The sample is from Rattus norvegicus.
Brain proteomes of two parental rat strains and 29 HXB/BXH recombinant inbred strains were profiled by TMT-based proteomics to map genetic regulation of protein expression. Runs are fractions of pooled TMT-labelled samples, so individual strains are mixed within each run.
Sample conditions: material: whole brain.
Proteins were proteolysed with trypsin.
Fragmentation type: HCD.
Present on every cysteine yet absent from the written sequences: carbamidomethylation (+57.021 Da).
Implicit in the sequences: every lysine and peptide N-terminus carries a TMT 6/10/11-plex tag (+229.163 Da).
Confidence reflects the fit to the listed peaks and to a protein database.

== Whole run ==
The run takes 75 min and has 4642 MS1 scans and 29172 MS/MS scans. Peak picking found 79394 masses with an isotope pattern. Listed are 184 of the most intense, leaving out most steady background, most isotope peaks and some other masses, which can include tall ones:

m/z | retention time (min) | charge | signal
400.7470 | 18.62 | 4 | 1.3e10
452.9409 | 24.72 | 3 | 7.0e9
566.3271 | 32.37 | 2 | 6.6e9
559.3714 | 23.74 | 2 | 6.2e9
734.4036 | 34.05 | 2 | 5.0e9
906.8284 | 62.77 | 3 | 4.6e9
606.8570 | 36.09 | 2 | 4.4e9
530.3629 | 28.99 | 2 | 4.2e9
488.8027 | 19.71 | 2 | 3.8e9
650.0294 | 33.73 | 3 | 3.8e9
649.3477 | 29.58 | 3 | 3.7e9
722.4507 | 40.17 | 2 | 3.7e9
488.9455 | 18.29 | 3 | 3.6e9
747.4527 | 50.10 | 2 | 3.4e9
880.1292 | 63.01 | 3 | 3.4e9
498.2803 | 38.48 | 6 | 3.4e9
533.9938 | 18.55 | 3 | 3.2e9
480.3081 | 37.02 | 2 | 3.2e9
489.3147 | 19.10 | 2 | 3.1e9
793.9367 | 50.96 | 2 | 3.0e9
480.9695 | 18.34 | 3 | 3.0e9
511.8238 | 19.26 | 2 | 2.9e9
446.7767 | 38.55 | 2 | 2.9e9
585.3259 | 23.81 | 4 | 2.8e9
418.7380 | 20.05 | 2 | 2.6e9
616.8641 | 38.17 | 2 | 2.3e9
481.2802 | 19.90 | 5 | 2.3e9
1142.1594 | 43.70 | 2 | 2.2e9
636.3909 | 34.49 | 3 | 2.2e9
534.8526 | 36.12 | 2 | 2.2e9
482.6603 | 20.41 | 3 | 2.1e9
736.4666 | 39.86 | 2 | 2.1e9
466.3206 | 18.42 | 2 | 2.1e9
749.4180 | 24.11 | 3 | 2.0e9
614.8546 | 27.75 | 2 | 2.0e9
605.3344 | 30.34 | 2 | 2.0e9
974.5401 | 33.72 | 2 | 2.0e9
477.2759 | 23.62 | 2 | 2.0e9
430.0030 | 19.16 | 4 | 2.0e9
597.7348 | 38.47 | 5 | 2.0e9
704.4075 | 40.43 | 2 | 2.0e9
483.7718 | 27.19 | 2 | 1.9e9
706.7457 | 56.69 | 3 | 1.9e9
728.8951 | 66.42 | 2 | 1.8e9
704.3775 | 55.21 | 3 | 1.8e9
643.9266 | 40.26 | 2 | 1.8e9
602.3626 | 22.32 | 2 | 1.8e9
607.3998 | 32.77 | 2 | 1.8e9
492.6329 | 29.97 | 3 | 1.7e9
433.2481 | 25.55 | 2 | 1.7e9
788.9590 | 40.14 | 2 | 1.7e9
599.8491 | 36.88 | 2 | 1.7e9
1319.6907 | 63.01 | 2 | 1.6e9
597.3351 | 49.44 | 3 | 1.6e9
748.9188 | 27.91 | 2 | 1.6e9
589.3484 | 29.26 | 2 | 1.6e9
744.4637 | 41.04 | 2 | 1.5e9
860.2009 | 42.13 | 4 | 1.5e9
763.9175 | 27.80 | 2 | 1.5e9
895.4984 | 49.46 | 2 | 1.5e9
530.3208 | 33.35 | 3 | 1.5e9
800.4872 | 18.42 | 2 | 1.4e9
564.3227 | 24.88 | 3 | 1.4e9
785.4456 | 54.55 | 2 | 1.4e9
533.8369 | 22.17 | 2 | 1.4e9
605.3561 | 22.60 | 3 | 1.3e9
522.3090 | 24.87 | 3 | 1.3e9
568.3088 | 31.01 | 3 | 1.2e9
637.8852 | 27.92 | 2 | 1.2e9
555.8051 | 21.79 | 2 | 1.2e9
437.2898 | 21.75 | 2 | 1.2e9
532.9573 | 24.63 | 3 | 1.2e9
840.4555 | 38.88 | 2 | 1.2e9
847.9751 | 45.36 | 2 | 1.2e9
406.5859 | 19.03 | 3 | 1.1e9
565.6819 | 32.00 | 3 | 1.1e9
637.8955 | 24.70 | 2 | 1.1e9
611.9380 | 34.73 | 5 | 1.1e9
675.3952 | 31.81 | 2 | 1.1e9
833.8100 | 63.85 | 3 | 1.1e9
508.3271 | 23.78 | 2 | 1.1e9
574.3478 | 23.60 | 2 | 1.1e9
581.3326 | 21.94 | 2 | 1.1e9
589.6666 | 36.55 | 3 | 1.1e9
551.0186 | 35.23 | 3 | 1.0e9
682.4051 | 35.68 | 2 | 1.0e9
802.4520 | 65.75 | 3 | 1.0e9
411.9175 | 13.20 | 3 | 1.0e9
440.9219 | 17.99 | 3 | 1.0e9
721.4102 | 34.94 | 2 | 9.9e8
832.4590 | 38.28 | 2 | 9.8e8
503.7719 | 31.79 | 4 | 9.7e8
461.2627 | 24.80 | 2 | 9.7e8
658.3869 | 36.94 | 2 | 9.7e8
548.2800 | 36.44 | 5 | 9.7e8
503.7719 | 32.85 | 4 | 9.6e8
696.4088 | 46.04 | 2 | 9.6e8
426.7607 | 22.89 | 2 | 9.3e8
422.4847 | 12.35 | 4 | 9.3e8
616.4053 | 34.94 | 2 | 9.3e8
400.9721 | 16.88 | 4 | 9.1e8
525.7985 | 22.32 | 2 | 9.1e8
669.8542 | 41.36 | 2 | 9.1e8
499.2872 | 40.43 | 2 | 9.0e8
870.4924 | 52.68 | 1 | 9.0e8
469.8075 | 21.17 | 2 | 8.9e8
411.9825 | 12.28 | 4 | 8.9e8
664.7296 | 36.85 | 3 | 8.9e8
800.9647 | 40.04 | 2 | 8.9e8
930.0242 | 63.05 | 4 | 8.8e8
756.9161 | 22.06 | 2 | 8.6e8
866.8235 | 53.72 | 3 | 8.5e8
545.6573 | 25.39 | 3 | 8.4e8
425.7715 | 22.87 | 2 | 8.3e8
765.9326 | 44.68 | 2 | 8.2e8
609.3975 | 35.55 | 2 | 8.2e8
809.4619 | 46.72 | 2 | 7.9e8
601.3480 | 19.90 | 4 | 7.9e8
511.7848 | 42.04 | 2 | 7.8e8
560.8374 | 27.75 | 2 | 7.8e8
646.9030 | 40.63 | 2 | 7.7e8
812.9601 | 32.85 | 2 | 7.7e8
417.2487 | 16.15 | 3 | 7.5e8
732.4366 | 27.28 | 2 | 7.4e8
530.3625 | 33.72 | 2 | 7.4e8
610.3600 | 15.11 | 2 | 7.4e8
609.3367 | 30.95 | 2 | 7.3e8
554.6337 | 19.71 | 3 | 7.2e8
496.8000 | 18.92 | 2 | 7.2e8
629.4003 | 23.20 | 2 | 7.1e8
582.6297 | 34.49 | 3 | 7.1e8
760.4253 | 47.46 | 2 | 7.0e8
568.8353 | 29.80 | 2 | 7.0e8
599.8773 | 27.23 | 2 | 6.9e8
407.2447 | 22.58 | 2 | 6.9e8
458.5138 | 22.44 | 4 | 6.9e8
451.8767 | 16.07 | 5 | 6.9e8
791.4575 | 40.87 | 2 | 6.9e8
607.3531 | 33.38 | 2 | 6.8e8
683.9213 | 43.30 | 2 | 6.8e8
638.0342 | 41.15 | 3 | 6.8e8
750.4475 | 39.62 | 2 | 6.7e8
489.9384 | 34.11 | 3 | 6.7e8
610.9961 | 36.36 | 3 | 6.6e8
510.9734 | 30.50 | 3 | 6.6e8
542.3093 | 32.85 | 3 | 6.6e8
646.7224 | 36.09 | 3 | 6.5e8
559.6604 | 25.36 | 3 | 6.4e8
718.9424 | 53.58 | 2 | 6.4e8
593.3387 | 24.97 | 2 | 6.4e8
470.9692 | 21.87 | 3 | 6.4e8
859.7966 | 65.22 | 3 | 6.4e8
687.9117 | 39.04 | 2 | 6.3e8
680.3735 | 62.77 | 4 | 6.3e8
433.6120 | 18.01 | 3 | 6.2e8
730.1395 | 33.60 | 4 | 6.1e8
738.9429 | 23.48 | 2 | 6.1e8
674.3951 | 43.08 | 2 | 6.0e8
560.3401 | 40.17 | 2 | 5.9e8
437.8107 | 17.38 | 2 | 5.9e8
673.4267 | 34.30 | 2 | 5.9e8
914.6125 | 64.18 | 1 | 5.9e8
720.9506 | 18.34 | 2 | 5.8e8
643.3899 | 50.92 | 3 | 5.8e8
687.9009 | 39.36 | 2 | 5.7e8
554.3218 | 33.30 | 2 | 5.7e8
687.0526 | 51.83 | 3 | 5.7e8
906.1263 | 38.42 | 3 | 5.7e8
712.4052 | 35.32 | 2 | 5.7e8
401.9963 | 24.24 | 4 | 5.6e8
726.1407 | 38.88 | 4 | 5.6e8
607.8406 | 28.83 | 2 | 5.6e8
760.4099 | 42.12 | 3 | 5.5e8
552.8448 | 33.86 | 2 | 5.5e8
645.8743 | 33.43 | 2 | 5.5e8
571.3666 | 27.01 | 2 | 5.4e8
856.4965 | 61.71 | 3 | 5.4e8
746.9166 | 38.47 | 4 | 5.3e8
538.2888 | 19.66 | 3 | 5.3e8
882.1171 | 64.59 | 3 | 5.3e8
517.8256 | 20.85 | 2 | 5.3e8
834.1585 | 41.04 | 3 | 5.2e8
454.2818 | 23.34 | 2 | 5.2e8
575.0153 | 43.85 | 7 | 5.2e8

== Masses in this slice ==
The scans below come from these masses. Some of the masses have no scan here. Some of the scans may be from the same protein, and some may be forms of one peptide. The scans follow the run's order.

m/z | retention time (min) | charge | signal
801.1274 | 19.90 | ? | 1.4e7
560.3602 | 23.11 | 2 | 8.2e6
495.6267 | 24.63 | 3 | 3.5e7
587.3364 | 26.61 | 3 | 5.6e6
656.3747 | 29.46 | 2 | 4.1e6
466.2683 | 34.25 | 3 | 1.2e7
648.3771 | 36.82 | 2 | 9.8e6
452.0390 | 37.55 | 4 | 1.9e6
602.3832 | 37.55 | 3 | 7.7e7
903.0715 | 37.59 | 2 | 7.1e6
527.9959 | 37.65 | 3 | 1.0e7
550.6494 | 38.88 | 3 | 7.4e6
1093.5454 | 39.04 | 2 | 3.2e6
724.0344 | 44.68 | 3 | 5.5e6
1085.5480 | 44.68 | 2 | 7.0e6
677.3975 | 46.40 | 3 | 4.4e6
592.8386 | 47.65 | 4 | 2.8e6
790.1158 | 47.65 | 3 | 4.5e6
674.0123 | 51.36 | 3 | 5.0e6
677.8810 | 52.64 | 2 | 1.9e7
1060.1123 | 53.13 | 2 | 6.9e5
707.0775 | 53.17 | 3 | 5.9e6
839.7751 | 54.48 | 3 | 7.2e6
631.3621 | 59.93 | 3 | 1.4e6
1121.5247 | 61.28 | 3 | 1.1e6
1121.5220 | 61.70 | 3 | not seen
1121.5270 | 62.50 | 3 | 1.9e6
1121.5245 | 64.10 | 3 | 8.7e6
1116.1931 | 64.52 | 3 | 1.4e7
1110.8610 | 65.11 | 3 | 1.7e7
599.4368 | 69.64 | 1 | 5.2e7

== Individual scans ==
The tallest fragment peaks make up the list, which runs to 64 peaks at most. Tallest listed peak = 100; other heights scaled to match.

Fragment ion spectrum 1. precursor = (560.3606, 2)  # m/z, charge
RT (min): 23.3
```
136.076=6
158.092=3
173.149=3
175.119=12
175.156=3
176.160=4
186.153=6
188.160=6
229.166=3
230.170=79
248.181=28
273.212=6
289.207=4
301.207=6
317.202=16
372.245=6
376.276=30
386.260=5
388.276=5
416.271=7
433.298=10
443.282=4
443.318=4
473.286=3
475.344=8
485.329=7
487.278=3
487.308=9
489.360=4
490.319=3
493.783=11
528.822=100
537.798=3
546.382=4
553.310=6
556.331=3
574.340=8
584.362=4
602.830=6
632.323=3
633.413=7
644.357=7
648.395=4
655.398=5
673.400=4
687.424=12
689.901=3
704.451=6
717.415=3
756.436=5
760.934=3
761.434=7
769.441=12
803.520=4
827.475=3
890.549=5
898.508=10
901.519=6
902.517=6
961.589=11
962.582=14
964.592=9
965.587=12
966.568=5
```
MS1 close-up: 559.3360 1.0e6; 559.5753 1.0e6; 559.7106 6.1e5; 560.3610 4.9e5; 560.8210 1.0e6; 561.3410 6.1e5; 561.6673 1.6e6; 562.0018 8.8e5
Matches:
  SVASLGK 0.90
Interpreted peaks: y1 = 376.276, y2 = 433.298, y3 = 546.382, y4 = 633.413, y5 = 704.451, y6 = 803.520, b1 = 317.202, b2 = 416.271, b3 = 487.308, b4 = 574.340, b5 = 687.424, b4-H2O = 556.331, a1 = 289.207, a2 = 388.276, whole tag = 230.170

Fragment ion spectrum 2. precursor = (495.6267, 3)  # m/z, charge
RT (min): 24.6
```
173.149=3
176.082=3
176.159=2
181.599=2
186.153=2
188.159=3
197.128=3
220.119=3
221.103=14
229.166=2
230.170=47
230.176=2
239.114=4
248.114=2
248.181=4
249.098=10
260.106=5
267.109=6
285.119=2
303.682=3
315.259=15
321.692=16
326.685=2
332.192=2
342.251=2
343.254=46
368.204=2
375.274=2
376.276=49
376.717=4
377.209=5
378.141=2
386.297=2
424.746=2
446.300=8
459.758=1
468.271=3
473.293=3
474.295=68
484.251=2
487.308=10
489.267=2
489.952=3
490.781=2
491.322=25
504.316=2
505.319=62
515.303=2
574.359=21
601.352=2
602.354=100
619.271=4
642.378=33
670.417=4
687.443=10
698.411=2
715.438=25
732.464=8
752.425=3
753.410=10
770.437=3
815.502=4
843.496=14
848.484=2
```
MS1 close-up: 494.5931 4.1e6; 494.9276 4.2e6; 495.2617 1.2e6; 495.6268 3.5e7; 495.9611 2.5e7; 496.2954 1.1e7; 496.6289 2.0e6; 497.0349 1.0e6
Matches:
  LMQLQHEK 0.99
Interpreted peaks: y1 = 376.276, y2 = 505.319, y3 = 642.378, y3²⁺ = 321.692, y4 = 770.437, b1 = 343.254, b2 = 474.295, b3 = 602.354, b4 = 715.438, b5 = 843.496, b6²⁺ = 490.781, y2-H2O = 487.308, y4-H2O = 752.425, y4-NH3 = 753.410, y4-H2O²⁺ = 376.717, y4-NH3²⁺ = 377.209, b4-NH3 = 698.411, a1 = 315.259, a2 = 446.300, a3 = 574.359, a4 = 687.443, a5 = 815.502, precursor-NH3³⁺ = 489.952, internal HE-CO = 239.114, internal HE-H2O = 249.098, internal MQ = 260.106, internal HE = 267.109, whole tag = 230.170

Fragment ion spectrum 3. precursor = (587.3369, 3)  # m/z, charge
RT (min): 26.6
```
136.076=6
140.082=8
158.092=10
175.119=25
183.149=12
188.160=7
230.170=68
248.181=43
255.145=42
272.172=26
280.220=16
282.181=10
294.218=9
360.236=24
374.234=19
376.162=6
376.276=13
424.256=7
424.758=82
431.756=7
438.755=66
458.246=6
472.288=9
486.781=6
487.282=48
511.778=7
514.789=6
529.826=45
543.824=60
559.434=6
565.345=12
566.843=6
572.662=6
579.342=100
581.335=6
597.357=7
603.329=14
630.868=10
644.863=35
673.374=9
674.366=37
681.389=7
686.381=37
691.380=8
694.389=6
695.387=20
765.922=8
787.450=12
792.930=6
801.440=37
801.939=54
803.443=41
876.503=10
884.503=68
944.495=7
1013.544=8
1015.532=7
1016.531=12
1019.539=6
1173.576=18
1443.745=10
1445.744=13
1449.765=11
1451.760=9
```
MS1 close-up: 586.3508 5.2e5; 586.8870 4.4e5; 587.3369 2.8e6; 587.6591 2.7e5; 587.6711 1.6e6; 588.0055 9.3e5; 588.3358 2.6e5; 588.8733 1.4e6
Matches:
  KCEPIAMTVPR 0.99
Interpreted peaks: y1 = 175.119, y2 = 272.172, y4 = 472.288, y5 = 603.329, y6 = 674.366, y7 = 787.450, y8 = 884.503, y9 = 1013.544, y10 = 1173.576, b1²⁺ = 294.218, b2²⁺ = 374.234, b3 = 876.503, b3²⁺ = 438.755, b4²⁺ = 487.282, b5²⁺ = 543.824, b6²⁺ = 579.342, b7²⁺ = 644.863, b8²⁺ = 695.387, y1-NH3 = 158.092, y2-NH3 = 255.145, b8-H2O²⁺ = 686.381, a1 = 559.434, precursor-H2O³⁺ = 581.335, internal PIA = 282.181, whole tag = 230.170

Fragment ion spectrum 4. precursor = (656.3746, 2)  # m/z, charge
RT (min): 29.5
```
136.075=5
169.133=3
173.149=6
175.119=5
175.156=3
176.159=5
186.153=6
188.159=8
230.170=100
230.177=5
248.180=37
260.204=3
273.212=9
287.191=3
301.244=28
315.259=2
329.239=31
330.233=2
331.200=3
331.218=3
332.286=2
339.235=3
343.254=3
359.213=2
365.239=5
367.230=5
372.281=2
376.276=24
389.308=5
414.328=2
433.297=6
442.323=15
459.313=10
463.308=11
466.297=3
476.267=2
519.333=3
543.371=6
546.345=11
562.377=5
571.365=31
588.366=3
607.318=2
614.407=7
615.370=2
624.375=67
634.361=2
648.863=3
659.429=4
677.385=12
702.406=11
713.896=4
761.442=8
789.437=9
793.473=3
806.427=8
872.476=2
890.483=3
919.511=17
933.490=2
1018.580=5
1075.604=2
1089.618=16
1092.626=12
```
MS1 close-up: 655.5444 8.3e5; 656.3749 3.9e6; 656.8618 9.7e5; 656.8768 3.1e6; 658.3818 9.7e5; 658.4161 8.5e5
Matches:
  VLEMSM[Oxidation]K 0.98
Interpreted peaks: y1 = 376.276, b1 = 329.239, b2 = 442.323, b3 = 571.365, b4 = 702.406, b5 = 789.437, y2-CH4SO = 459.313, y3-CH4SO = 546.345, y4-CH4SO = 677.385, y5-CH4SO = 806.427, y6-CH4SO = 919.511, b6-CH4SO = 872.476, a1 = 301.244, a2 = 414.328, a3 = 543.371, a5 = 761.442, precursor-CH4SO²⁺ = 624.375, whole tag = 230.170

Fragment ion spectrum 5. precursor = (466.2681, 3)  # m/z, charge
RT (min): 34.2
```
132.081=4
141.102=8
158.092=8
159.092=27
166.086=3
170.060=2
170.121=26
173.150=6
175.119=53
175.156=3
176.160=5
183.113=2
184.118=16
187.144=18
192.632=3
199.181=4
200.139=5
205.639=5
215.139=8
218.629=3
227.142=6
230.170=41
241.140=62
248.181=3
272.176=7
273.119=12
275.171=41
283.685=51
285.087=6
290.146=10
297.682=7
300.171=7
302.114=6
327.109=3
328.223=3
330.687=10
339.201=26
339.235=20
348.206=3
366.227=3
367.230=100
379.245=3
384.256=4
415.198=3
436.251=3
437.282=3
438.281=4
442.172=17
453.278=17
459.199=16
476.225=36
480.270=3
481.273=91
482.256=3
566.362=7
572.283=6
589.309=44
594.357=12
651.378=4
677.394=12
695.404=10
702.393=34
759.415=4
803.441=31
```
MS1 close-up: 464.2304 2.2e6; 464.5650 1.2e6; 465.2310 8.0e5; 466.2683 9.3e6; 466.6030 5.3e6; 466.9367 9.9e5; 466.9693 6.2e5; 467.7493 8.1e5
Matches:
  HNITLLWDR 0.99
Interpreted peaks: y1 = 175.119, y2 = 290.146, y3 = 476.225, y4 = 589.309, y5 = 702.393, y6 = 803.441, b1 = 367.230, b1²⁺ = 184.118, b2 = 481.273, b2²⁺ = 241.140, b3 = 594.357, b3²⁺ = 297.682, b4 = 695.404, b4²⁺ = 348.206, y1-NH3 = 158.092, y2-NH3 = 273.119, y3-NH3 = 459.199, y4-NH3 = 572.283, b4-H2O = 677.394, b4-H2O²⁺ = 339.201, a1 = 339.235, a2 = 453.278, a3 = 566.362, internal IT-CO = 187.144, internal IT = 215.139, internal LW-CO = 272.176, internal LW = 300.171, internal WD = 302.114, internal ITL = 328.223, internal LWD = 415.198, W immonium = 159.092, whole tag = 230.170

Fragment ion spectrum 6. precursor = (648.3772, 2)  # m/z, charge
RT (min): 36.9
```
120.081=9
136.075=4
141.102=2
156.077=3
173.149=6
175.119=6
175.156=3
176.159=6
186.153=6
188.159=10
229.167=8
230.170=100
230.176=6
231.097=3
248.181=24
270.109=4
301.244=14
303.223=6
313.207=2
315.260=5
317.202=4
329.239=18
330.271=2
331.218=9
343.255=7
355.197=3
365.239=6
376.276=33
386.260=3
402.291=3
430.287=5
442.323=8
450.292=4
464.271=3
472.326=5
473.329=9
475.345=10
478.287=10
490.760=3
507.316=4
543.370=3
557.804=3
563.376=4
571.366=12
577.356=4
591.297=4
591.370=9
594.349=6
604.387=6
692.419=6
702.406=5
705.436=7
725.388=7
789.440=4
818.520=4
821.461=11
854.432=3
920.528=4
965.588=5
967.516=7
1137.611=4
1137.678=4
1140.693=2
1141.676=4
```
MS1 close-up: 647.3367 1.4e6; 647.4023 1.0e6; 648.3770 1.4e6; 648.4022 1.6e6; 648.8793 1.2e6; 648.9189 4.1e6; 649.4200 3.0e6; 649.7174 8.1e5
Relative to scan 4, the neutral mass is about 15.99 Da lighter. The peaks in common include scan 4's b1, b2, b3, b4, b5 and y1.
Matches:
  VLEMSMK 0.99
Interpreted peaks: y1 = 376.276, y2 = 507.316, y3 = 594.349, y4 = 725.388, y5 = 854.432, y6 = 967.516, b1 = 329.239, b2 = 442.323, b3 = 571.366, b4 = 702.406, b5 = 789.440, a1 = 301.244, a3 = 543.370, whole tag = 230.170

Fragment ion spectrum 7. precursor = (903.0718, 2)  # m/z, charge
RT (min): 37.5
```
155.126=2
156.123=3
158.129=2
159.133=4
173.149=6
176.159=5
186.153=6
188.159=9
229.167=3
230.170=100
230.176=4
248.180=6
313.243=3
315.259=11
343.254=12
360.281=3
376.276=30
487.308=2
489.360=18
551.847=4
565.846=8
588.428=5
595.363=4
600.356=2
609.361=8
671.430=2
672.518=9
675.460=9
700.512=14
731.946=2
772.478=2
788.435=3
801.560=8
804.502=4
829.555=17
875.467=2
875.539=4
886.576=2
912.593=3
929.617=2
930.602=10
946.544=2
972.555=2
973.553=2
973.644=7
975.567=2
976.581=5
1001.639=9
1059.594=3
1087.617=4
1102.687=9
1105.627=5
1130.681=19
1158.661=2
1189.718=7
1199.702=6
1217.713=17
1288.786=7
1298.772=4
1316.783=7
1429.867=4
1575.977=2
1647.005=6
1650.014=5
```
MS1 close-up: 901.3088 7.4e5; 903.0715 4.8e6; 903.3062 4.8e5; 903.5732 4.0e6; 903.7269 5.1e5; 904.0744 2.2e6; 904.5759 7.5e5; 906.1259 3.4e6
Matches:
  LKETAESVLK 0.99
Interpreted peaks: y1 = 376.276, y2 = 489.360, y3 = 588.428, y4 = 675.460, y5 = 804.502, y6 = 875.539, y7 = 976.581, y8 = 1105.627, y9²⁺ = 731.946, b1 = 343.254, b2 = 700.512, b3 = 829.555, b4 = 930.602, b5 = 1001.639, b6 = 1130.681, b6²⁺ = 565.846, b7 = 1217.713, b7²⁺ = 609.361, b8 = 1316.783, b9 = 1429.867, y8-H2O = 1087.617, b4-H2O = 912.593, b7-H2O = 1199.702, b7-H2O²⁺ = 600.356, b8-H2O = 1298.772, a1 = 315.259, a2 = 672.518, a3 = 801.560, a5 = 973.644, a6 = 1102.687, a7 = 1189.718, a8 = 1288.786, internal KE = 487.308, whole tag = 230.170

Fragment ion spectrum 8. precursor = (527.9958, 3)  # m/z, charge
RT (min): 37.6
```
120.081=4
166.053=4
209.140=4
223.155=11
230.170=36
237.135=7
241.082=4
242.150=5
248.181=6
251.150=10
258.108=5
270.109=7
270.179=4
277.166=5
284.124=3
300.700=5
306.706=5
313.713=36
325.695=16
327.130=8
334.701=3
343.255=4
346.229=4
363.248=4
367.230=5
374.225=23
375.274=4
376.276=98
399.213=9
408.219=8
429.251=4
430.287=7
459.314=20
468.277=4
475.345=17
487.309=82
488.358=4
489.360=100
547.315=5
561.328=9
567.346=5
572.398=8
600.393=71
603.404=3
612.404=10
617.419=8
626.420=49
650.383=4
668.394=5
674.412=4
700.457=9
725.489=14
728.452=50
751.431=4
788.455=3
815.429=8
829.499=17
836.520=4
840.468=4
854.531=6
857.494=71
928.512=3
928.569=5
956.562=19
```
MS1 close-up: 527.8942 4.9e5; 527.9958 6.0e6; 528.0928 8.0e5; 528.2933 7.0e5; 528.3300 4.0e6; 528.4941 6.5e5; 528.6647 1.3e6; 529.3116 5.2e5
Matches:
  GSILQEVHLK 0.99
Interpreted peaks: y1 = 376.276, y2 = 489.360, y3 = 626.420, y3²⁺ = 313.713, y4 = 725.489, y4²⁺ = 363.248, y5 = 854.531, b2 = 374.225, b3 = 487.309, b4 = 600.393, b5 = 728.452, b6 = 857.494, b7 = 956.562, b8²⁺ = 547.315, y5-H2O = 836.520, b6-NH3 = 840.468, a2 = 346.229, a3 = 459.314, a4 = 572.398, a5 = 700.457, a6 = 829.499, a7 = 928.569, internal VH-CO = 209.140, internal HL-CO = 223.155, internal VH = 237.135, internal LQ = 242.150, internal HL = 251.150, internal QE = 258.108, whole tag = 230.170

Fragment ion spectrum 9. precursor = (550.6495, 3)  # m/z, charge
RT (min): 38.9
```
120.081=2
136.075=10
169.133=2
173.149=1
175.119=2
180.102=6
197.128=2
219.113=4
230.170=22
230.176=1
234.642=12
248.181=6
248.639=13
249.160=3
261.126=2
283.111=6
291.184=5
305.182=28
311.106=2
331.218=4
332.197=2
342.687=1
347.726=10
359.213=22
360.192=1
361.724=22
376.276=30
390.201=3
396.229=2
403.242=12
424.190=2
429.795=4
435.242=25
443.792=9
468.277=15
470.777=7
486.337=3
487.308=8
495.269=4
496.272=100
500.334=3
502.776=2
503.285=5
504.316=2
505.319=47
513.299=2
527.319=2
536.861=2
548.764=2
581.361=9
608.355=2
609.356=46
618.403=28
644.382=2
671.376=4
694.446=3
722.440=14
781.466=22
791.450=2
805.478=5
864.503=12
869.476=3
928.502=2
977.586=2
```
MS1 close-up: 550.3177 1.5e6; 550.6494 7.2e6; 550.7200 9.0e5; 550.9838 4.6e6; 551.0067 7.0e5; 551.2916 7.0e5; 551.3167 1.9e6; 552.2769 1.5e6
Matches:
  EHLLM[Oxidation]YLEK 0.99
Interpreted peaks: y1 = 376.276, y2 = 505.319, y3 = 618.403, y4 = 781.466, y5 = 928.502, b1 = 359.213, b2 = 496.272, b2²⁺ = 248.639, b3 = 609.356, b3²⁺ = 305.182, b4 = 722.440, b4²⁺ = 361.724, b5 = 869.476, b5²⁺ = 435.242, y2-H2O = 487.308, y5-CH4SO = 864.503, y6-CH4SO = 977.586, b5-CH4SO = 805.478, a1 = 331.218, a2 = 468.277, a3 = 581.361, a4 = 694.446, internal LM[Oxidation] = 261.126, internal M[Oxidation]Y-CO = 283.111, internal M[Oxidation]Y = 311.106, internal LM[Oxidation]Y = 424.190, Y immonium = 136.075, whole tag = 230.170

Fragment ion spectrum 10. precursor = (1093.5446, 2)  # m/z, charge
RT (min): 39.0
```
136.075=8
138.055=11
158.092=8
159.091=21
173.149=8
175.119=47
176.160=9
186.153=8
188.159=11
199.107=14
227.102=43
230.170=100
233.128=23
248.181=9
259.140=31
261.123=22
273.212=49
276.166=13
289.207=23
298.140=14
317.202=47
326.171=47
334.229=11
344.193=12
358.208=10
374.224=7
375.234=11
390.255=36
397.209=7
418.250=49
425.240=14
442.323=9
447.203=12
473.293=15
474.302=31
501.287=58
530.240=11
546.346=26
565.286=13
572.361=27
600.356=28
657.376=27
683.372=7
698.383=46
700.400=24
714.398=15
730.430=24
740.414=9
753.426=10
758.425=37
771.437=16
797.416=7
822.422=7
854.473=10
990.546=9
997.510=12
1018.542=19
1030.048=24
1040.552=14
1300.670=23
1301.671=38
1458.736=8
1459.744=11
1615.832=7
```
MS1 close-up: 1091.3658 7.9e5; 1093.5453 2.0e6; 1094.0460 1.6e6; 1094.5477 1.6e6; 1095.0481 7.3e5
Matches:
  STM[Oxidation]VGTPYWM[Oxidation]APEVVTR 0.99
Interpreted peaks: y1 = 175.119, y2 = 276.166, y3 = 375.234, y4 = 474.302, y6 = 700.400, y7 = 771.437, b1 = 317.202, b2 = 418.250, b3 = 565.286, b6 = 822.422, y1-NH3 = 158.092, y2-NH3 = 259.140, y3-NH3 = 358.208, y6-NH3 = 683.372, y7-H2O = 753.426, y8-CH4SO = 854.473, y9-CH4SO = 1040.552, y11-CH4SO = 1300.670, y13-CH4SO = 1458.736, b3-CH4SO = 501.287, b4-CH4SO = 600.356, b5-CH4SO = 657.376, b6-CH4SO = 758.425, b8-CH4SO = 1018.542, a1 = 289.207, a2 = 390.255, internal APE = 298.140, internal PEV = 326.171, internal APEV = 397.209, internal PEVV = 425.240, internal PYW = 447.203, Y immonium = 136.075, W immonium = 159.091, whole tag = 230.170, y13-CH4SO iso1 = 1459.744

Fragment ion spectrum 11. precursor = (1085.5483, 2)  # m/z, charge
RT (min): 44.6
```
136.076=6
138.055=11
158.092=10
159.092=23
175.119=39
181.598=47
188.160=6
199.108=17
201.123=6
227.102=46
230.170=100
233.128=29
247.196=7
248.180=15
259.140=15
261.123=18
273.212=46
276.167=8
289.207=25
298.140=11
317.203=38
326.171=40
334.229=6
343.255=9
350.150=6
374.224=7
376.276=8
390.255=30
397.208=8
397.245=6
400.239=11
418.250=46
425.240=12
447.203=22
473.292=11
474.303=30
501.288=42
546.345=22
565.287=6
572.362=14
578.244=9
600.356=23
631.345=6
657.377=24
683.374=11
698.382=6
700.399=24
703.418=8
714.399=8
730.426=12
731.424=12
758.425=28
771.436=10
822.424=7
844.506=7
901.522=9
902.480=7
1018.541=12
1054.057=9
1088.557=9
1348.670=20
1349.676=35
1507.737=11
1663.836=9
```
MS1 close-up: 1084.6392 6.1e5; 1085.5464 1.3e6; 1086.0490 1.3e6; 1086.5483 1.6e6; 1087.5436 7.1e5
Against scan 10, this peptide measures about 15.99 Da lighter. The peaks in common include that scan's b2, b3, b6, y1, y2, y4, y6 and y7.
Matches:
  STM[Oxidation]VGTPYWMAPEVVTR 0.99
Interpreted peaks: y1 = 175.119, y2 = 276.167, y4 = 474.303, y6 = 700.399, y7 = 771.436, y8 = 902.480, y9 = 1088.557, y11 = 1348.670, b1 = 317.203, b2 = 418.250, b3 = 565.287, b6 = 822.424, y1-NH3 = 158.092, y2-NH3 = 259.140, y6-NH3 = 683.374, b2-H2O = 400.239, b3-CH4SO = 501.288, b4-CH4SO = 600.356, b5-CH4SO = 657.377, b6-CH4SO = 758.425, b8-CH4SO = 1018.541, a1 = 289.207, a2 = 390.255, internal APE = 298.140, internal PEV = 326.171, internal APEV = 397.208, internal PEVV = 425.240, internal PYW = 447.203, internal PYWM = 578.244, Y immonium = 136.076, W immonium = 159.092, whole tag = 230.170

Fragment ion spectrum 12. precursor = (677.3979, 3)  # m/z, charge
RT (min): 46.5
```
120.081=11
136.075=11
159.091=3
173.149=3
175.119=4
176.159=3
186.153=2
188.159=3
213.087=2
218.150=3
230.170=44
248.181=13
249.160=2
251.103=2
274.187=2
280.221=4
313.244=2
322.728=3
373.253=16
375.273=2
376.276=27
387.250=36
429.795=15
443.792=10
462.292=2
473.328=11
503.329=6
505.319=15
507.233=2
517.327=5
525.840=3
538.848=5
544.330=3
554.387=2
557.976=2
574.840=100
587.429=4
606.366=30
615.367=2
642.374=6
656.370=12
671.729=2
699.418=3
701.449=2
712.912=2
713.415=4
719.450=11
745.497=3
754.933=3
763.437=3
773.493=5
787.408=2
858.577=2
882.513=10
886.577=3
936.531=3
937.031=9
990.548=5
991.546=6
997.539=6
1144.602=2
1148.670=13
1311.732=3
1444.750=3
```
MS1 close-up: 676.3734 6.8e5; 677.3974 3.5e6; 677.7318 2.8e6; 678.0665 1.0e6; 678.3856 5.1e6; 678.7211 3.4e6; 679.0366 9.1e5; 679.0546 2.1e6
Matches:
  KGELFDYLTEK 0.99
Interpreted peaks: y1 = 376.276, y2 = 505.319, y3 = 606.366, y4 = 719.450, y5 = 882.513, y6 = 997.539, y7 = 1144.602, b1 = 587.429, b2²⁺ = 322.728, b3 = 773.493, b3²⁺ = 387.250, b4 = 886.577, b4²⁺ = 443.792, b5²⁺ = 517.327, b6 = 1148.670, b6²⁺ = 574.840, b7 = 1311.732, b7²⁺ = 656.370, b8²⁺ = 712.912, b9²⁺ = 763.437, a3 = 745.497, a4 = 858.577, F immonium = 120.081, Y immonium = 136.075, whole tag = 230.170

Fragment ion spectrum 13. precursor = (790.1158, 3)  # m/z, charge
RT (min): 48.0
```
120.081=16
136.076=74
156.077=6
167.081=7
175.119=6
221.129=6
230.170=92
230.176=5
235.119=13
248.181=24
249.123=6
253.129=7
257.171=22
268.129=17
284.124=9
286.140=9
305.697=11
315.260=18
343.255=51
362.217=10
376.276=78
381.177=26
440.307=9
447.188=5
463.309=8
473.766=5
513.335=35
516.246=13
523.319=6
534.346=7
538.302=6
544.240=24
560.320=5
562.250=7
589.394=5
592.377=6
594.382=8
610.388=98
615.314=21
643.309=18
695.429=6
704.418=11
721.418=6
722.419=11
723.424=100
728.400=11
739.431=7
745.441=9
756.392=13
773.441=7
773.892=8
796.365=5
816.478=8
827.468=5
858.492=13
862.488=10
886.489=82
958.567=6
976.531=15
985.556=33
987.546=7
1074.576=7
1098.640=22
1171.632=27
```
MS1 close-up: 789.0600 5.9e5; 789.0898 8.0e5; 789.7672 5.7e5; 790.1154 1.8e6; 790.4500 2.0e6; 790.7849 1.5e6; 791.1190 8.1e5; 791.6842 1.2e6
Matches:
  LPPGEYVLVPSTFEPHK 0.98
Interpreted peaks: y1 = 376.276, y2 = 513.335, y2²⁺ = 257.171, y3 = 610.388, y3²⁺ = 305.697, y4 = 739.431, y6 = 987.546, y7 = 1074.576, y8 = 1171.632, b1 = 343.255, b2 = 440.307, b4 = 594.382, b5 = 723.424, b6 = 886.489, b7 = 985.556, b8 = 1098.640, y3-H2O = 592.377, y4-H2O = 721.418, a1 = 315.260, a5 = 695.429, a6 = 858.492, internal TF-CO = 221.129, internal PH = 235.119, internal TF = 249.123, internal PST-H2O = 268.129, internal PGE = 284.124, internal PST = 286.140, internal PPGE = 381.177, internal PGEY = 447.188, internal PPGEY = 544.240, internal PSTFE = 562.250, internal PPGEYV = 643.309, F immonium = 120.081, Y immonium = 136.076, whole tag = 230.170

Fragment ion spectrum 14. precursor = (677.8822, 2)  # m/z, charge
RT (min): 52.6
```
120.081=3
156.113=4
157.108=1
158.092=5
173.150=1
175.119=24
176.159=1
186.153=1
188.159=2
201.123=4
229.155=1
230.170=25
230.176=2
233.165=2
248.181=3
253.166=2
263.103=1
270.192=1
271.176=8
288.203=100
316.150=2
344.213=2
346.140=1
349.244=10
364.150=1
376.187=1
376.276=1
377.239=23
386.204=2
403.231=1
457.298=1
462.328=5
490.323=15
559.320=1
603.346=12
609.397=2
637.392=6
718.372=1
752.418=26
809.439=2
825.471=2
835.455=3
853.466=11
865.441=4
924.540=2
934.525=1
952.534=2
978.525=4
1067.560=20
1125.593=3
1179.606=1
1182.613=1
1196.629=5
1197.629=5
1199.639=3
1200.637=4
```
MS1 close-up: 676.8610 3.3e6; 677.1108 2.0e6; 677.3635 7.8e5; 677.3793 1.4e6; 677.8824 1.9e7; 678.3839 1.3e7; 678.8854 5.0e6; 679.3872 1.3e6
Matches:
  FIFDTVDIR 0.99
Interpreted peaks: y1 = 175.119, y2 = 288.203, y3 = 403.231, y5 = 603.346, y6 = 718.372, y7 = 865.441, y8 = 978.525, b1 = 377.239, b2 = 490.323, b3 = 637.392, b4 = 752.418, b5 = 853.466, b6 = 952.534, b7 = 1067.560, y1-H2O = 157.108, y1-NH3 = 158.092, y2-H2O = 270.192, y2-NH3 = 271.176, y3-NH3 = 386.204, b5-H2O = 835.455, b6-H2O = 934.525, a1 = 349.244, a2 = 462.328, a3 = 609.397, a5 = 825.471, a6 = 924.540, internal TV = 201.123, internal FD = 263.103, internal DTV = 316.150, internal FDT-H2O = 346.140, internal FDT = 364.150, internal IFD = 376.187, F immonium = 120.081, whole tag = 230.170

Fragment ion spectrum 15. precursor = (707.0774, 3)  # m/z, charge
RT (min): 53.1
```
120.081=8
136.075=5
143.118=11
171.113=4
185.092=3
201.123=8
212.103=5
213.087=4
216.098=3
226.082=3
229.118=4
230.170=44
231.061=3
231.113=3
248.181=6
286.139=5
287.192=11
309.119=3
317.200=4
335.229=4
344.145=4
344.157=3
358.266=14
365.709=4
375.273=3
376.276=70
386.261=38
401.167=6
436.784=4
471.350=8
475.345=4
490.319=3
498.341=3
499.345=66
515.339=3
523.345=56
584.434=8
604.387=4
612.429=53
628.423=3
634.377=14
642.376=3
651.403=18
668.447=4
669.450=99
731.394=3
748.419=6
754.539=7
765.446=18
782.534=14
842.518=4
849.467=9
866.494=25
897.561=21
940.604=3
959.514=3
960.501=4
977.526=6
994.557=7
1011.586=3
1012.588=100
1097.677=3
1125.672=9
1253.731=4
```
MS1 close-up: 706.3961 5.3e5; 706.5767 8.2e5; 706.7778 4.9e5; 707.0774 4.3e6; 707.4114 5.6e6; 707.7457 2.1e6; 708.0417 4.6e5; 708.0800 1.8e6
Matches:
  GVLLGIDDLQTNQFK 0.99
Interpreted peaks: y1 = 376.276, y2 = 523.345, y3 = 651.403, y4 = 765.446, y5 = 866.494, y6 = 994.557, b1 = 287.192, b2 = 386.261, b3 = 499.345, b4 = 612.429, b5 = 669.450, b6 = 782.534, b7 = 897.561, b8 = 1012.588, b9 = 1125.672, b10 = 1253.731, y3-NH3 = 634.377, y4-NH3 = 748.419, y5-NH3 = 849.467, y6-NH3 = 977.526, a2 = 358.266, a3 = 471.350, a4 = 584.434, a6 = 754.539, a9 = 1097.677, internal LG-CO = 143.118, internal LG = 171.113, internal ID-CO = 201.123, internal TN = 216.098, internal ID = 229.118, internal DD = 231.061, internal GID = 286.139, internal IDD = 344.145, internal QTN = 344.157, internal GIDD = 401.167, F immonium = 120.081, whole tag = 230.170

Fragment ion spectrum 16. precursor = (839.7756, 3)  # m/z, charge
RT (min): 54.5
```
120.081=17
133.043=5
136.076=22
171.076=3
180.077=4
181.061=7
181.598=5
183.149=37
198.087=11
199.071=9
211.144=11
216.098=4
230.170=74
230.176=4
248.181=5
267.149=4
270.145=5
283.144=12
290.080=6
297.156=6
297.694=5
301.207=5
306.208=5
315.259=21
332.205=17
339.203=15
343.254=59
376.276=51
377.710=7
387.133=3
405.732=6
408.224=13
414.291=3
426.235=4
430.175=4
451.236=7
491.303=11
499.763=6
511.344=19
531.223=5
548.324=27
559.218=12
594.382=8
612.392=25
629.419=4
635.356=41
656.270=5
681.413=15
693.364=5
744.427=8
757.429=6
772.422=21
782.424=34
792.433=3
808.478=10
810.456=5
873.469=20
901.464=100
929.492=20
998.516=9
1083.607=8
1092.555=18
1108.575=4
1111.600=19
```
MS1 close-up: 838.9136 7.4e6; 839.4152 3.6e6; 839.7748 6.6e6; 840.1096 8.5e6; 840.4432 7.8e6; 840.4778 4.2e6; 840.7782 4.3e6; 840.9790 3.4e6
Matches:
  IPATCEPIQSVYFFSGDK 0.99
Interpreted peaks: y1 = 376.276, y2 = 491.303, y3 = 548.324, y4 = 635.356, y5 = 782.424, y6 = 929.492, y7 = 1092.555, b1 = 343.254, b3 = 511.344, b4 = 612.392, b5 = 772.422, b6 = 901.464, b7 = 998.516, b8 = 1111.600, b4-H2O = 594.382, a1 = 315.259, a5 = 744.427, a6 = 873.469, a8 = 1083.607, internal PI-CO = 183.149, internal QS-H2O = 198.087, internal PI = 211.144, internal QS = 216.098, internal PAT = 270.145, internal CE = 290.080, internal PIQ = 339.203, internal CEP = 387.133, internal PIQS = 426.235, internal PATC = 430.175, internal PATCE = 559.218, internal PATCEP = 656.270, F immonium = 120.081, C(cam) immonium = 133.043, Y immonium = 136.076, whole tag = 230.170

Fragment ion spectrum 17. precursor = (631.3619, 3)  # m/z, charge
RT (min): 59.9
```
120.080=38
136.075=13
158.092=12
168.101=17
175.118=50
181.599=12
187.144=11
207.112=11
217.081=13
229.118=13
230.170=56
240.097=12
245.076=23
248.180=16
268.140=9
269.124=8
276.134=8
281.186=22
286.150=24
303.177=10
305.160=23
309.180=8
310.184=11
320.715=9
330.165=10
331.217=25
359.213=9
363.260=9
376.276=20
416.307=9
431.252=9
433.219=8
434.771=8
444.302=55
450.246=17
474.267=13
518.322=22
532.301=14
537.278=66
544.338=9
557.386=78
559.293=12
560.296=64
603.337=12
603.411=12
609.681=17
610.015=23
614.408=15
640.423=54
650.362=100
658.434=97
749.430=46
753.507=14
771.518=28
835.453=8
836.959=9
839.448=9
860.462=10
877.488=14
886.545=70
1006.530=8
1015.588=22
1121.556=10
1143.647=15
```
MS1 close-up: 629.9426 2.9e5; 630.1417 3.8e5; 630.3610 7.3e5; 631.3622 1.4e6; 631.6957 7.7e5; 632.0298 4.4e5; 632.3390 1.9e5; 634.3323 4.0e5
Matches:
  TLLTLDEQVLSFQR 0.99
Interpreted peaks: y1 = 175.118, y2 = 303.177, y3 = 450.246, y4 = 537.278, y5 = 650.362, y6 = 749.430, y7 = 877.488, y8 = 1006.530, y9 = 1121.556, b1 = 331.217, b2 = 444.302, b3 = 557.386, b4 = 658.434, b5 = 771.518, b6 = 886.545, b7 = 1015.588, b8 = 1143.647, y1-NH3 = 158.092, y2-NH3 = 286.150, y3-NH3 = 433.219, y7-NH3 = 860.462, b4-H2O = 640.423, b5-H2O = 753.507, a2 = 416.307, internal DE-CO = 217.081, internal LD = 229.118, internal DE = 245.076, internal FQ = 276.134, internal TLD = 330.165, F immonium = 120.080, whole tag = 230.170

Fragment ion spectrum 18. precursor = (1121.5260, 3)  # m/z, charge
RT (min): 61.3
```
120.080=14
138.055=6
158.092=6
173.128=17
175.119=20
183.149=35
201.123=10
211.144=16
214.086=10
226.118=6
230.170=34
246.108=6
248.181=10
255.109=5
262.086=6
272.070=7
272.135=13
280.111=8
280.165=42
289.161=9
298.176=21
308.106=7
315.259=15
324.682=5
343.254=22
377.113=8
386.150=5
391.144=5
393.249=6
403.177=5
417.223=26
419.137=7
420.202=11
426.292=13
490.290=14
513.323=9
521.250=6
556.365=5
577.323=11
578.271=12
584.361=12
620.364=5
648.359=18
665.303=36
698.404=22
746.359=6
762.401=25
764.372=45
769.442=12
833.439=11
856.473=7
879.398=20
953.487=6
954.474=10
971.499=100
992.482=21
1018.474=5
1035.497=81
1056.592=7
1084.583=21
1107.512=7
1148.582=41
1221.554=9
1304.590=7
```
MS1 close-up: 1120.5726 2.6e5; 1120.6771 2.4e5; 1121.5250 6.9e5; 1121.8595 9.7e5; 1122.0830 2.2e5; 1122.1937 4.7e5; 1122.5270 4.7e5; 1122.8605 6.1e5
Matches:
  LM[Oxidation]SANASDLPLSIECFM[Oxidation]NDIDVSGTMNR 0.99
Interpreted peaks: y1 = 175.119, y2 = 289.161, y3 = 420.202, y4 = 521.250, y5 = 578.271, y6 = 665.303, y7 = 764.372, y8 = 879.398, y9 = 992.482, y10 = 1107.512, y11 = 1221.554, b1 = 343.254, b2 = 490.290, b3 = 577.323, b4 = 648.359, b5 = 762.401, b6 = 833.439, b8 = 1035.497, b9 = 1148.582, y1-NH3 = 158.092, y2-NH3 = 272.135, y3-NH3 = 403.177, y7-H2O = 746.359, y12-CH4SO = 1304.590, b2-CH4SO = 426.292, b3-CH4SO = 513.323, b4-CH4SO = 584.361, b5-CH4SO = 698.404, b6-CH4SO = 769.442, b7-CH4SO = 856.473, b8-CH4SO = 971.499, b8-NH3 = 1018.474, b9-CH4SO = 1084.583, a1 = 315.259, a4 = 620.364, internal LS-CO = 173.128, internal LP-CO = 183.149, internal LS = 201.123, internal LP = 211.144, internal SGT = 246.108, internal M[Oxidation]N = 262.086, internal CF-CO = 280.111, internal PLS-H2O = 280.165, internal PLS = 298.176, internal CF = 308.106, internal M[Oxidation]ND = 377.113, F immonium = 120.080, whole tag = 230.170

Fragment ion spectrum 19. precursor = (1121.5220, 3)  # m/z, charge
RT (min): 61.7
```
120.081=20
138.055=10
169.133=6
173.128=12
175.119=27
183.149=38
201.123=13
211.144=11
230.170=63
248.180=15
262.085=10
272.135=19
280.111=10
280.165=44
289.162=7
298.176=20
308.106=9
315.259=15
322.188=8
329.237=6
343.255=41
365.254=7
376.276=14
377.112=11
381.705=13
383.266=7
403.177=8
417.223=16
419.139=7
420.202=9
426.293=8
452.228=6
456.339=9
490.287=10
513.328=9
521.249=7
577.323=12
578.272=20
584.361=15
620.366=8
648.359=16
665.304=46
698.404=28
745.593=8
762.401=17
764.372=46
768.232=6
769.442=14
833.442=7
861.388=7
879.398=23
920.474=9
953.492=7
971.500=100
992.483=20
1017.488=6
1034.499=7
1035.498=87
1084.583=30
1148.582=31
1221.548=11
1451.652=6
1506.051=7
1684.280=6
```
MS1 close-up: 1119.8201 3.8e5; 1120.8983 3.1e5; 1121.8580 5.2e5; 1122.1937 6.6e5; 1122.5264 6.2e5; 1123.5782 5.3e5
The same precursor as scan 18 and at about the same time. Recurring here: that scan's y3, y4, y5, y6, y7, y8, y9 and y11.
Matches:
  LM[Oxidation]SANASDLPLSIECFM[Oxidation]NDIDVSGTMNR 0.99
Interpreted peaks: y1 = 175.119, y2 = 289.162, y3 = 420.202, y4 = 521.249, y5 = 578.272, y6 = 665.304, y7 = 764.372, y8 = 879.398, y9 = 992.483, y11 = 1221.548, b1 = 343.255, b2 = 490.287, b3 = 577.323, b4 = 648.359, b5 = 762.401, b6 = 833.442, b7 = 920.474, b8 = 1035.498, b9 = 1148.582, y2-NH3 = 272.135, y3-NH3 = 403.177, y8-H2O = 861.388, y13-CH4SO = 1451.652, b2-CH4SO = 426.293, b3-CH4SO = 513.328, b4-CH4SO = 584.361, b5-CH4SO = 698.404, b6-CH4SO = 769.442, b8-CH4SO = 971.500, b8-H2O = 1017.488, b9-CH4SO = 1084.583, a1 = 315.259, a4 = 620.366, internal LS-CO = 173.128, internal LP-CO = 183.149, internal LS = 201.123, internal LP = 211.144, internal M[Oxidation]N = 262.085, internal CF-CO = 280.111, internal PLS-H2O = 280.165, internal PLS = 298.176, internal CF = 308.106, internal M[Oxidation]ND = 377.112, F immonium = 120.081, whole tag = 230.170

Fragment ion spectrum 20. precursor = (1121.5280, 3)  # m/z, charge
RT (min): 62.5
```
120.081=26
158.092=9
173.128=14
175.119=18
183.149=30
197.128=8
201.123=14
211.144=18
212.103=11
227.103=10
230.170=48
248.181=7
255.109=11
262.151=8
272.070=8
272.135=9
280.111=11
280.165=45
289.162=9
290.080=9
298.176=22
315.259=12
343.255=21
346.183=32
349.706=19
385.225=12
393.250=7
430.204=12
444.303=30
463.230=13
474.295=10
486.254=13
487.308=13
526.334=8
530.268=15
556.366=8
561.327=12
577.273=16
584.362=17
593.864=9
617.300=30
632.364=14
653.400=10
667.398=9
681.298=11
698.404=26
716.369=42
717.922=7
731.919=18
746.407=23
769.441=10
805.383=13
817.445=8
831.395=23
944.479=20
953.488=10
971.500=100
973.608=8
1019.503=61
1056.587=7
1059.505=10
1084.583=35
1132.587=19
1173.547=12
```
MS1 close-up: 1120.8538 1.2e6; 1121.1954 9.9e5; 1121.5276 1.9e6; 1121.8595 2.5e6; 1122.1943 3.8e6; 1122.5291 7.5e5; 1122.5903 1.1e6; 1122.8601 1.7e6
Same precursor as scan 18. A modification may sit on another residue here, which would move the fragments between the two sites. The peaks in common include that scan's b1, y1 and y2.
Matches:
  LMSANASDLPLSIECFM[Oxidation]NDIDVSGTM[Oxidation]NR 0.90
Interpreted peaks: y1 = 175.119, y2 = 289.162, y6 = 681.298, b1 = 343.255, b2 = 474.295, b3 = 561.327, b4 = 632.364, b5 = 746.407, b6 = 817.445, b8 = 1019.503, b9 = 1132.587, y1-NH3 = 158.092, y2-NH3 = 272.135, y5-CH4SO = 530.268, y6-CH4SO = 617.300, y7-CH4SO = 716.369, y8-CH4SO = 831.395, y9-CH4SO = 944.479, y10-CH4SO = 1059.505, y11-CH4SO = 1173.547, a1 = 315.259, internal PLS-H2O = 280.165, internal PLS = 298.176, F immonium = 120.081, whole tag = 230.170

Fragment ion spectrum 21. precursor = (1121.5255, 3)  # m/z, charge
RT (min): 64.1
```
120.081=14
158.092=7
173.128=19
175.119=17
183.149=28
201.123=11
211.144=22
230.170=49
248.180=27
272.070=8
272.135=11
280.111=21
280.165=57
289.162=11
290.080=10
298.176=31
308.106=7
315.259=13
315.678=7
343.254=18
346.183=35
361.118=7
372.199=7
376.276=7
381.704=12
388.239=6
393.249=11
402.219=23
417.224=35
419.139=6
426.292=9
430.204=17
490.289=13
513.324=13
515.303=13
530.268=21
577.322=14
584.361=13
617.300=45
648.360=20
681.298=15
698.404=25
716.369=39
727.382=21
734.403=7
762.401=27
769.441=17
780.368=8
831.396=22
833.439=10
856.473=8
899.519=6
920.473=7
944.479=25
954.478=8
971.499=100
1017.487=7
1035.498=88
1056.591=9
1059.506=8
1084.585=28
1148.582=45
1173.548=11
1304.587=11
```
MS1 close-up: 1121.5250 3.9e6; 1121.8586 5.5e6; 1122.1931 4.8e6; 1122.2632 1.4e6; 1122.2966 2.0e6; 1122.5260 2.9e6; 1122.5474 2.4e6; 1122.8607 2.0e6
The same precursor as scan 18, but 3 min later. A modification may sit on another residue here, which would move the fragments between the two sites. Recurring here: that scan's b3, b4, b5, b6, b8, b9, y1 and y2.
Matches:
  LM[Oxidation]SANASDLPLSIECFMNDIDVSGTM[Oxidation]NR 0.90
Interpreted peaks: y1 = 175.119, y2 = 289.162, y6 = 681.298, y7 = 780.368, b1 = 343.254, b2 = 490.289, b3 = 577.322, b4 = 648.360, b5 = 762.401, b6 = 833.439, b7 = 920.473, b8 = 1035.498, b9 = 1148.582, y1-NH3 = 158.092, y2-NH3 = 272.135, y3-CH4SO = 372.199, y5-CH4SO = 530.268, y6-CH4SO = 617.300, y7-CH4SO = 716.369, y8-CH4SO = 831.396, y9-CH4SO = 944.479, y10-CH4SO = 1059.506, y11-CH4SO = 1173.548, y12-CH4SO = 1304.587, b2-CH4SO = 426.292, b3-CH4SO = 513.324, b4-CH4SO = 584.361, b5-CH4SO = 698.404, b6-CH4SO = 769.441, b7-CH4SO = 856.473, b8-CH4SO = 971.499, b8-H2O = 1017.487, b9-CH4SO = 1084.585, a1 = 315.259, a5 = 734.403, internal PLS-H2O = 280.165, internal PLS = 298.176, internal MND = 361.118, F immonium = 120.081, whole tag = 230.170

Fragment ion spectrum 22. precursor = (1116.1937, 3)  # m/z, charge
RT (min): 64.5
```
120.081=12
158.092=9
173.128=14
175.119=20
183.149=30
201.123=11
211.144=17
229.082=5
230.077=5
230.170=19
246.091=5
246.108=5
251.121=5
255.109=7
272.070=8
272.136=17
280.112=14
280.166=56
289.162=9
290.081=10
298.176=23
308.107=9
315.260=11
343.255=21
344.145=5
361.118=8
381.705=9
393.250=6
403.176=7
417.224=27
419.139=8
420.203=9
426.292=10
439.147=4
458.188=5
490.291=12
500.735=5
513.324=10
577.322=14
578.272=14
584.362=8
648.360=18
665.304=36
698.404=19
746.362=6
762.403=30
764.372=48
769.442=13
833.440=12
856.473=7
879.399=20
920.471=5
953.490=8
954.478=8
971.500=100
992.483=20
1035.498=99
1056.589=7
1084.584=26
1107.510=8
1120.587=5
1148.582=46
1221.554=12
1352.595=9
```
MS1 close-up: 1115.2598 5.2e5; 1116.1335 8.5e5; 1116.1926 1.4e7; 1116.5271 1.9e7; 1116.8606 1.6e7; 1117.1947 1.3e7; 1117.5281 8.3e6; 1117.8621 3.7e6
Relative to scan 19, the neutral mass is about 15.98 Da lighter. Recurring here: scan 19's y2, y3, y5, y6, y7, y8, y9 and y11.
Matches:
  LM[Oxidation]SANASDLPLSIECFMNDIDVSGTMNR 0.99
Interpreted peaks: y1 = 175.119, y2 = 289.162, y3 = 420.203, y5 = 578.272, y6 = 665.304, y7 = 764.372, y8 = 879.399, y9 = 992.483, y10 = 1107.510, y11 = 1221.554, y12 = 1352.595, b1 = 343.255, b2 = 490.291, b3 = 577.322, b4 = 648.360, b5 = 762.403, b6 = 833.440, b7 = 920.471, b8 = 1035.498, b9 = 1148.582, y1-NH3 = 158.092, y2-NH3 = 272.136, y3-NH3 = 403.176, y7-H2O = 746.362, b2-CH4SO = 426.292, b3-CH4SO = 513.324, b4-CH4SO = 584.362, b5-CH4SO = 698.404, b6-CH4SO = 769.442, b7-CH4SO = 856.473, b8-CH4SO = 971.500, b9-CH4SO = 1084.584, a1 = 315.260, a9 = 1120.587, internal LS-CO = 173.128, internal LP-CO = 183.149, internal LS = 201.123, internal LP = 211.144, internal ND = 230.077, internal MN = 246.091, internal SGT = 246.108, internal EC-H2O = 272.070, internal CF-CO = 280.112, internal PLS-H2O = 280.166, internal EC = 290.081, internal PLS = 298.176, internal CF = 308.107, internal DID = 344.145, internal MND = 361.118, internal CFM = 439.147, internal NDID = 458.188, F immonium = 120.081, whole tag = 230.170

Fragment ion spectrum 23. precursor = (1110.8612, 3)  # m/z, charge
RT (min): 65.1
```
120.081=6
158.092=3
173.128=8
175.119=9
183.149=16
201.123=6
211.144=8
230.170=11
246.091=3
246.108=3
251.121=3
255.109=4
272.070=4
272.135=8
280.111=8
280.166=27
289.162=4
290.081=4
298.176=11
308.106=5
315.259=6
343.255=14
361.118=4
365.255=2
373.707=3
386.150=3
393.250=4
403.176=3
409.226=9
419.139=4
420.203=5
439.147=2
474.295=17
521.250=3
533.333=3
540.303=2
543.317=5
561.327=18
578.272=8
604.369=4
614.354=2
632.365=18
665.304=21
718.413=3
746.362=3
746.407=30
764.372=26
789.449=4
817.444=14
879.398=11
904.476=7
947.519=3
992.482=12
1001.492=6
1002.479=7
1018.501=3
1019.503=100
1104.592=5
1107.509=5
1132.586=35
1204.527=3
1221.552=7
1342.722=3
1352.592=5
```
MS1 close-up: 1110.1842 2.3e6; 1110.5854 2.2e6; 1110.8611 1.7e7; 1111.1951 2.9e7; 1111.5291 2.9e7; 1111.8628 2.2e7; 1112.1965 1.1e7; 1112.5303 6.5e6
Relative to scan 22, this peptide measures about 16.00 Da lighter. The peaks in common include scan 22's y5, y6, y7, y8, y9, y10, y11 and y12. Moved by the same mass: that scan's b2 to 474.295, b3 to 561.327, b4 to 632.365, b5 to 746.407, b6 to 817.444.
Matches:
  LMSANASDLPLSIECFMNDIDVSGTMNR 0.99
Interpreted peaks: y1 = 175.119, y2 = 289.162, y3 = 420.203, y4 = 521.250, y5 = 578.272, y6 = 665.304, y7 = 764.372, y8 = 879.398, y9 = 992.482, y10 = 1107.509, y11 = 1221.552, y12 = 1352.592, b1 = 343.255, b2 = 474.295, b3 = 561.327, b4 = 632.365, b5 = 746.407, b6 = 817.444, b7 = 904.476, b8 = 1019.503, b9 = 1132.586, b11 = 1342.722, y1-NH3 = 158.092, y2-NH3 = 272.135, y3-NH3 = 403.176, y7-H2O = 746.362, y11-NH3 = 1204.527, b3-H2O = 543.317, b4-H2O = 614.354, b8-H2O = 1001.492, b8-NH3 = 1002.479, a1 = 315.259, a3 = 533.333, a4 = 604.369, a5 = 718.413, a6 = 789.449, a9 = 1104.592, internal LS-CO = 173.128, internal LP-CO = 183.149, internal LS = 201.123, internal LP = 211.144, internal MN = 246.091, internal SGT = 246.108, internal EC-H2O = 272.070, internal CF-CO = 280.111, internal PLS-H2O = 280.166, internal EC = 290.081, internal PLS = 298.176, internal CF = 308.106, internal MND = 361.118, internal CFM = 439.147, internal PLSIE = 540.303, F immonium = 120.081, whole tag = 230.170

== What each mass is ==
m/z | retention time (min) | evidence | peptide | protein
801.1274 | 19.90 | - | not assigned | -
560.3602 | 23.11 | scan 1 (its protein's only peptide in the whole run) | SVASLGK | Plekhm3 (rests on one peptide)
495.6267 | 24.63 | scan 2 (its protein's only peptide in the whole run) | LMQLQHEK | Ccdc6 (rests on one peptide)
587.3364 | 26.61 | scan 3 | KCEPIAMTVPR | Coro1a
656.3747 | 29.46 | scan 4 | VLEMSM[Oxidation]K | Wdr11
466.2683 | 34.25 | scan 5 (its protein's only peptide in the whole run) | HNITLLWDR | Clpb (rests on one peptide)
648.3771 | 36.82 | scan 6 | VLEMSMK | Wdr11
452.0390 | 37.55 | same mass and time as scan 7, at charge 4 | LKETAESVLK | Hspa4
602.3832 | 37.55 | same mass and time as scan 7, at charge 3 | LKETAESVLK | Hspa4
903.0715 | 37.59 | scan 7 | LKETAESVLK | Hspa4
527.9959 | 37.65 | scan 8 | GSILQEVHLK | Wdr11
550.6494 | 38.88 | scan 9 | EHLLM[Oxidation]YLEK | Tmod2
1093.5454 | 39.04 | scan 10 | STM[Oxidation]VGTPYWM[Oxidation]APEVVTR | Pak1 (or a close relative)
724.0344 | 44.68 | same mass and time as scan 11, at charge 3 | STM[Oxidation]VGTPYWMAPEVVTR | Pak1 (or a close relative)
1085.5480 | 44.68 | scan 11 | STM[Oxidation]VGTPYWMAPEVVTR | Pak1 (or a close relative)
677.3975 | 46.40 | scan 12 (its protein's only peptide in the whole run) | KGELFDYLTEK | Phkg2 (rests on one peptide)
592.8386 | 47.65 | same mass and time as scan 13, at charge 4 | LPPGEYVLVPSTFEPHK | Capn2
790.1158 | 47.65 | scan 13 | LPPGEYVLVPSTFEPHK | Capn2
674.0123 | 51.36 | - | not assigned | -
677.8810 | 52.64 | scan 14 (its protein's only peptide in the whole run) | FIFDTVDIR | Akr1c15 (rests on one peptide)
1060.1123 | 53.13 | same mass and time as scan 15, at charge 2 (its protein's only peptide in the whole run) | GVLLGIDDLQTNQFK | Iqgap2 (rests on one peptide)
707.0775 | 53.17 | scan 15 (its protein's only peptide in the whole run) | GVLLGIDDLQTNQFK | Iqgap2 (rests on one peptide)
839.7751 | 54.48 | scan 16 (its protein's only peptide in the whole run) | IPATCEPIQSVYFFSGDK | Vtn (rests on one peptide)
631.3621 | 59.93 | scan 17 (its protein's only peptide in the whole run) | TLLTLDEQVLSFQR | Sipa1 (rests on one peptide)
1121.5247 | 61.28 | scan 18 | LM[Oxidation]SANASDLPLSIECFM[Oxidation]NDIDVSGTMNR | Hspa4
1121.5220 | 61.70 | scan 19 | LM[Oxidation]SANASDLPLSIECFM[Oxidation]NDIDVSGTMNR | Hspa4
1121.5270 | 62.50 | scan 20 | LMSANASDLPLSIECFM[Oxidation]NDIDVSGTM[Oxidation]NR | Hspa4
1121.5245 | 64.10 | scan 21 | LM[Oxidation]SANASDLPLSIECFMNDIDVSGTM[Oxidation]NR | Hspa4
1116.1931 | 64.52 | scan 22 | LM[Oxidation]SANASDLPLSIECFMNDIDVSGTMNR | Hspa4
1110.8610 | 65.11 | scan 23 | LMSANASDLPLSIECFMNDIDVSGTMNR | Hspa4
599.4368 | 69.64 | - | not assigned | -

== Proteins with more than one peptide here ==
- Scans 4, 6 and 8: 2 peptides of WD repeat domain 11 (Wdr11, A0A8I6ACB1). These scans cover residues 444-453 and 820-826 of its 1224 residues.
- Scans 7, 18, 19, 20, 21, 22 and 23: 2 peptides of Heat shock 70 kDa protein 4 (Hspa4, O88600). These scans cover residues 125-134 and 276-303 of its 840 residues.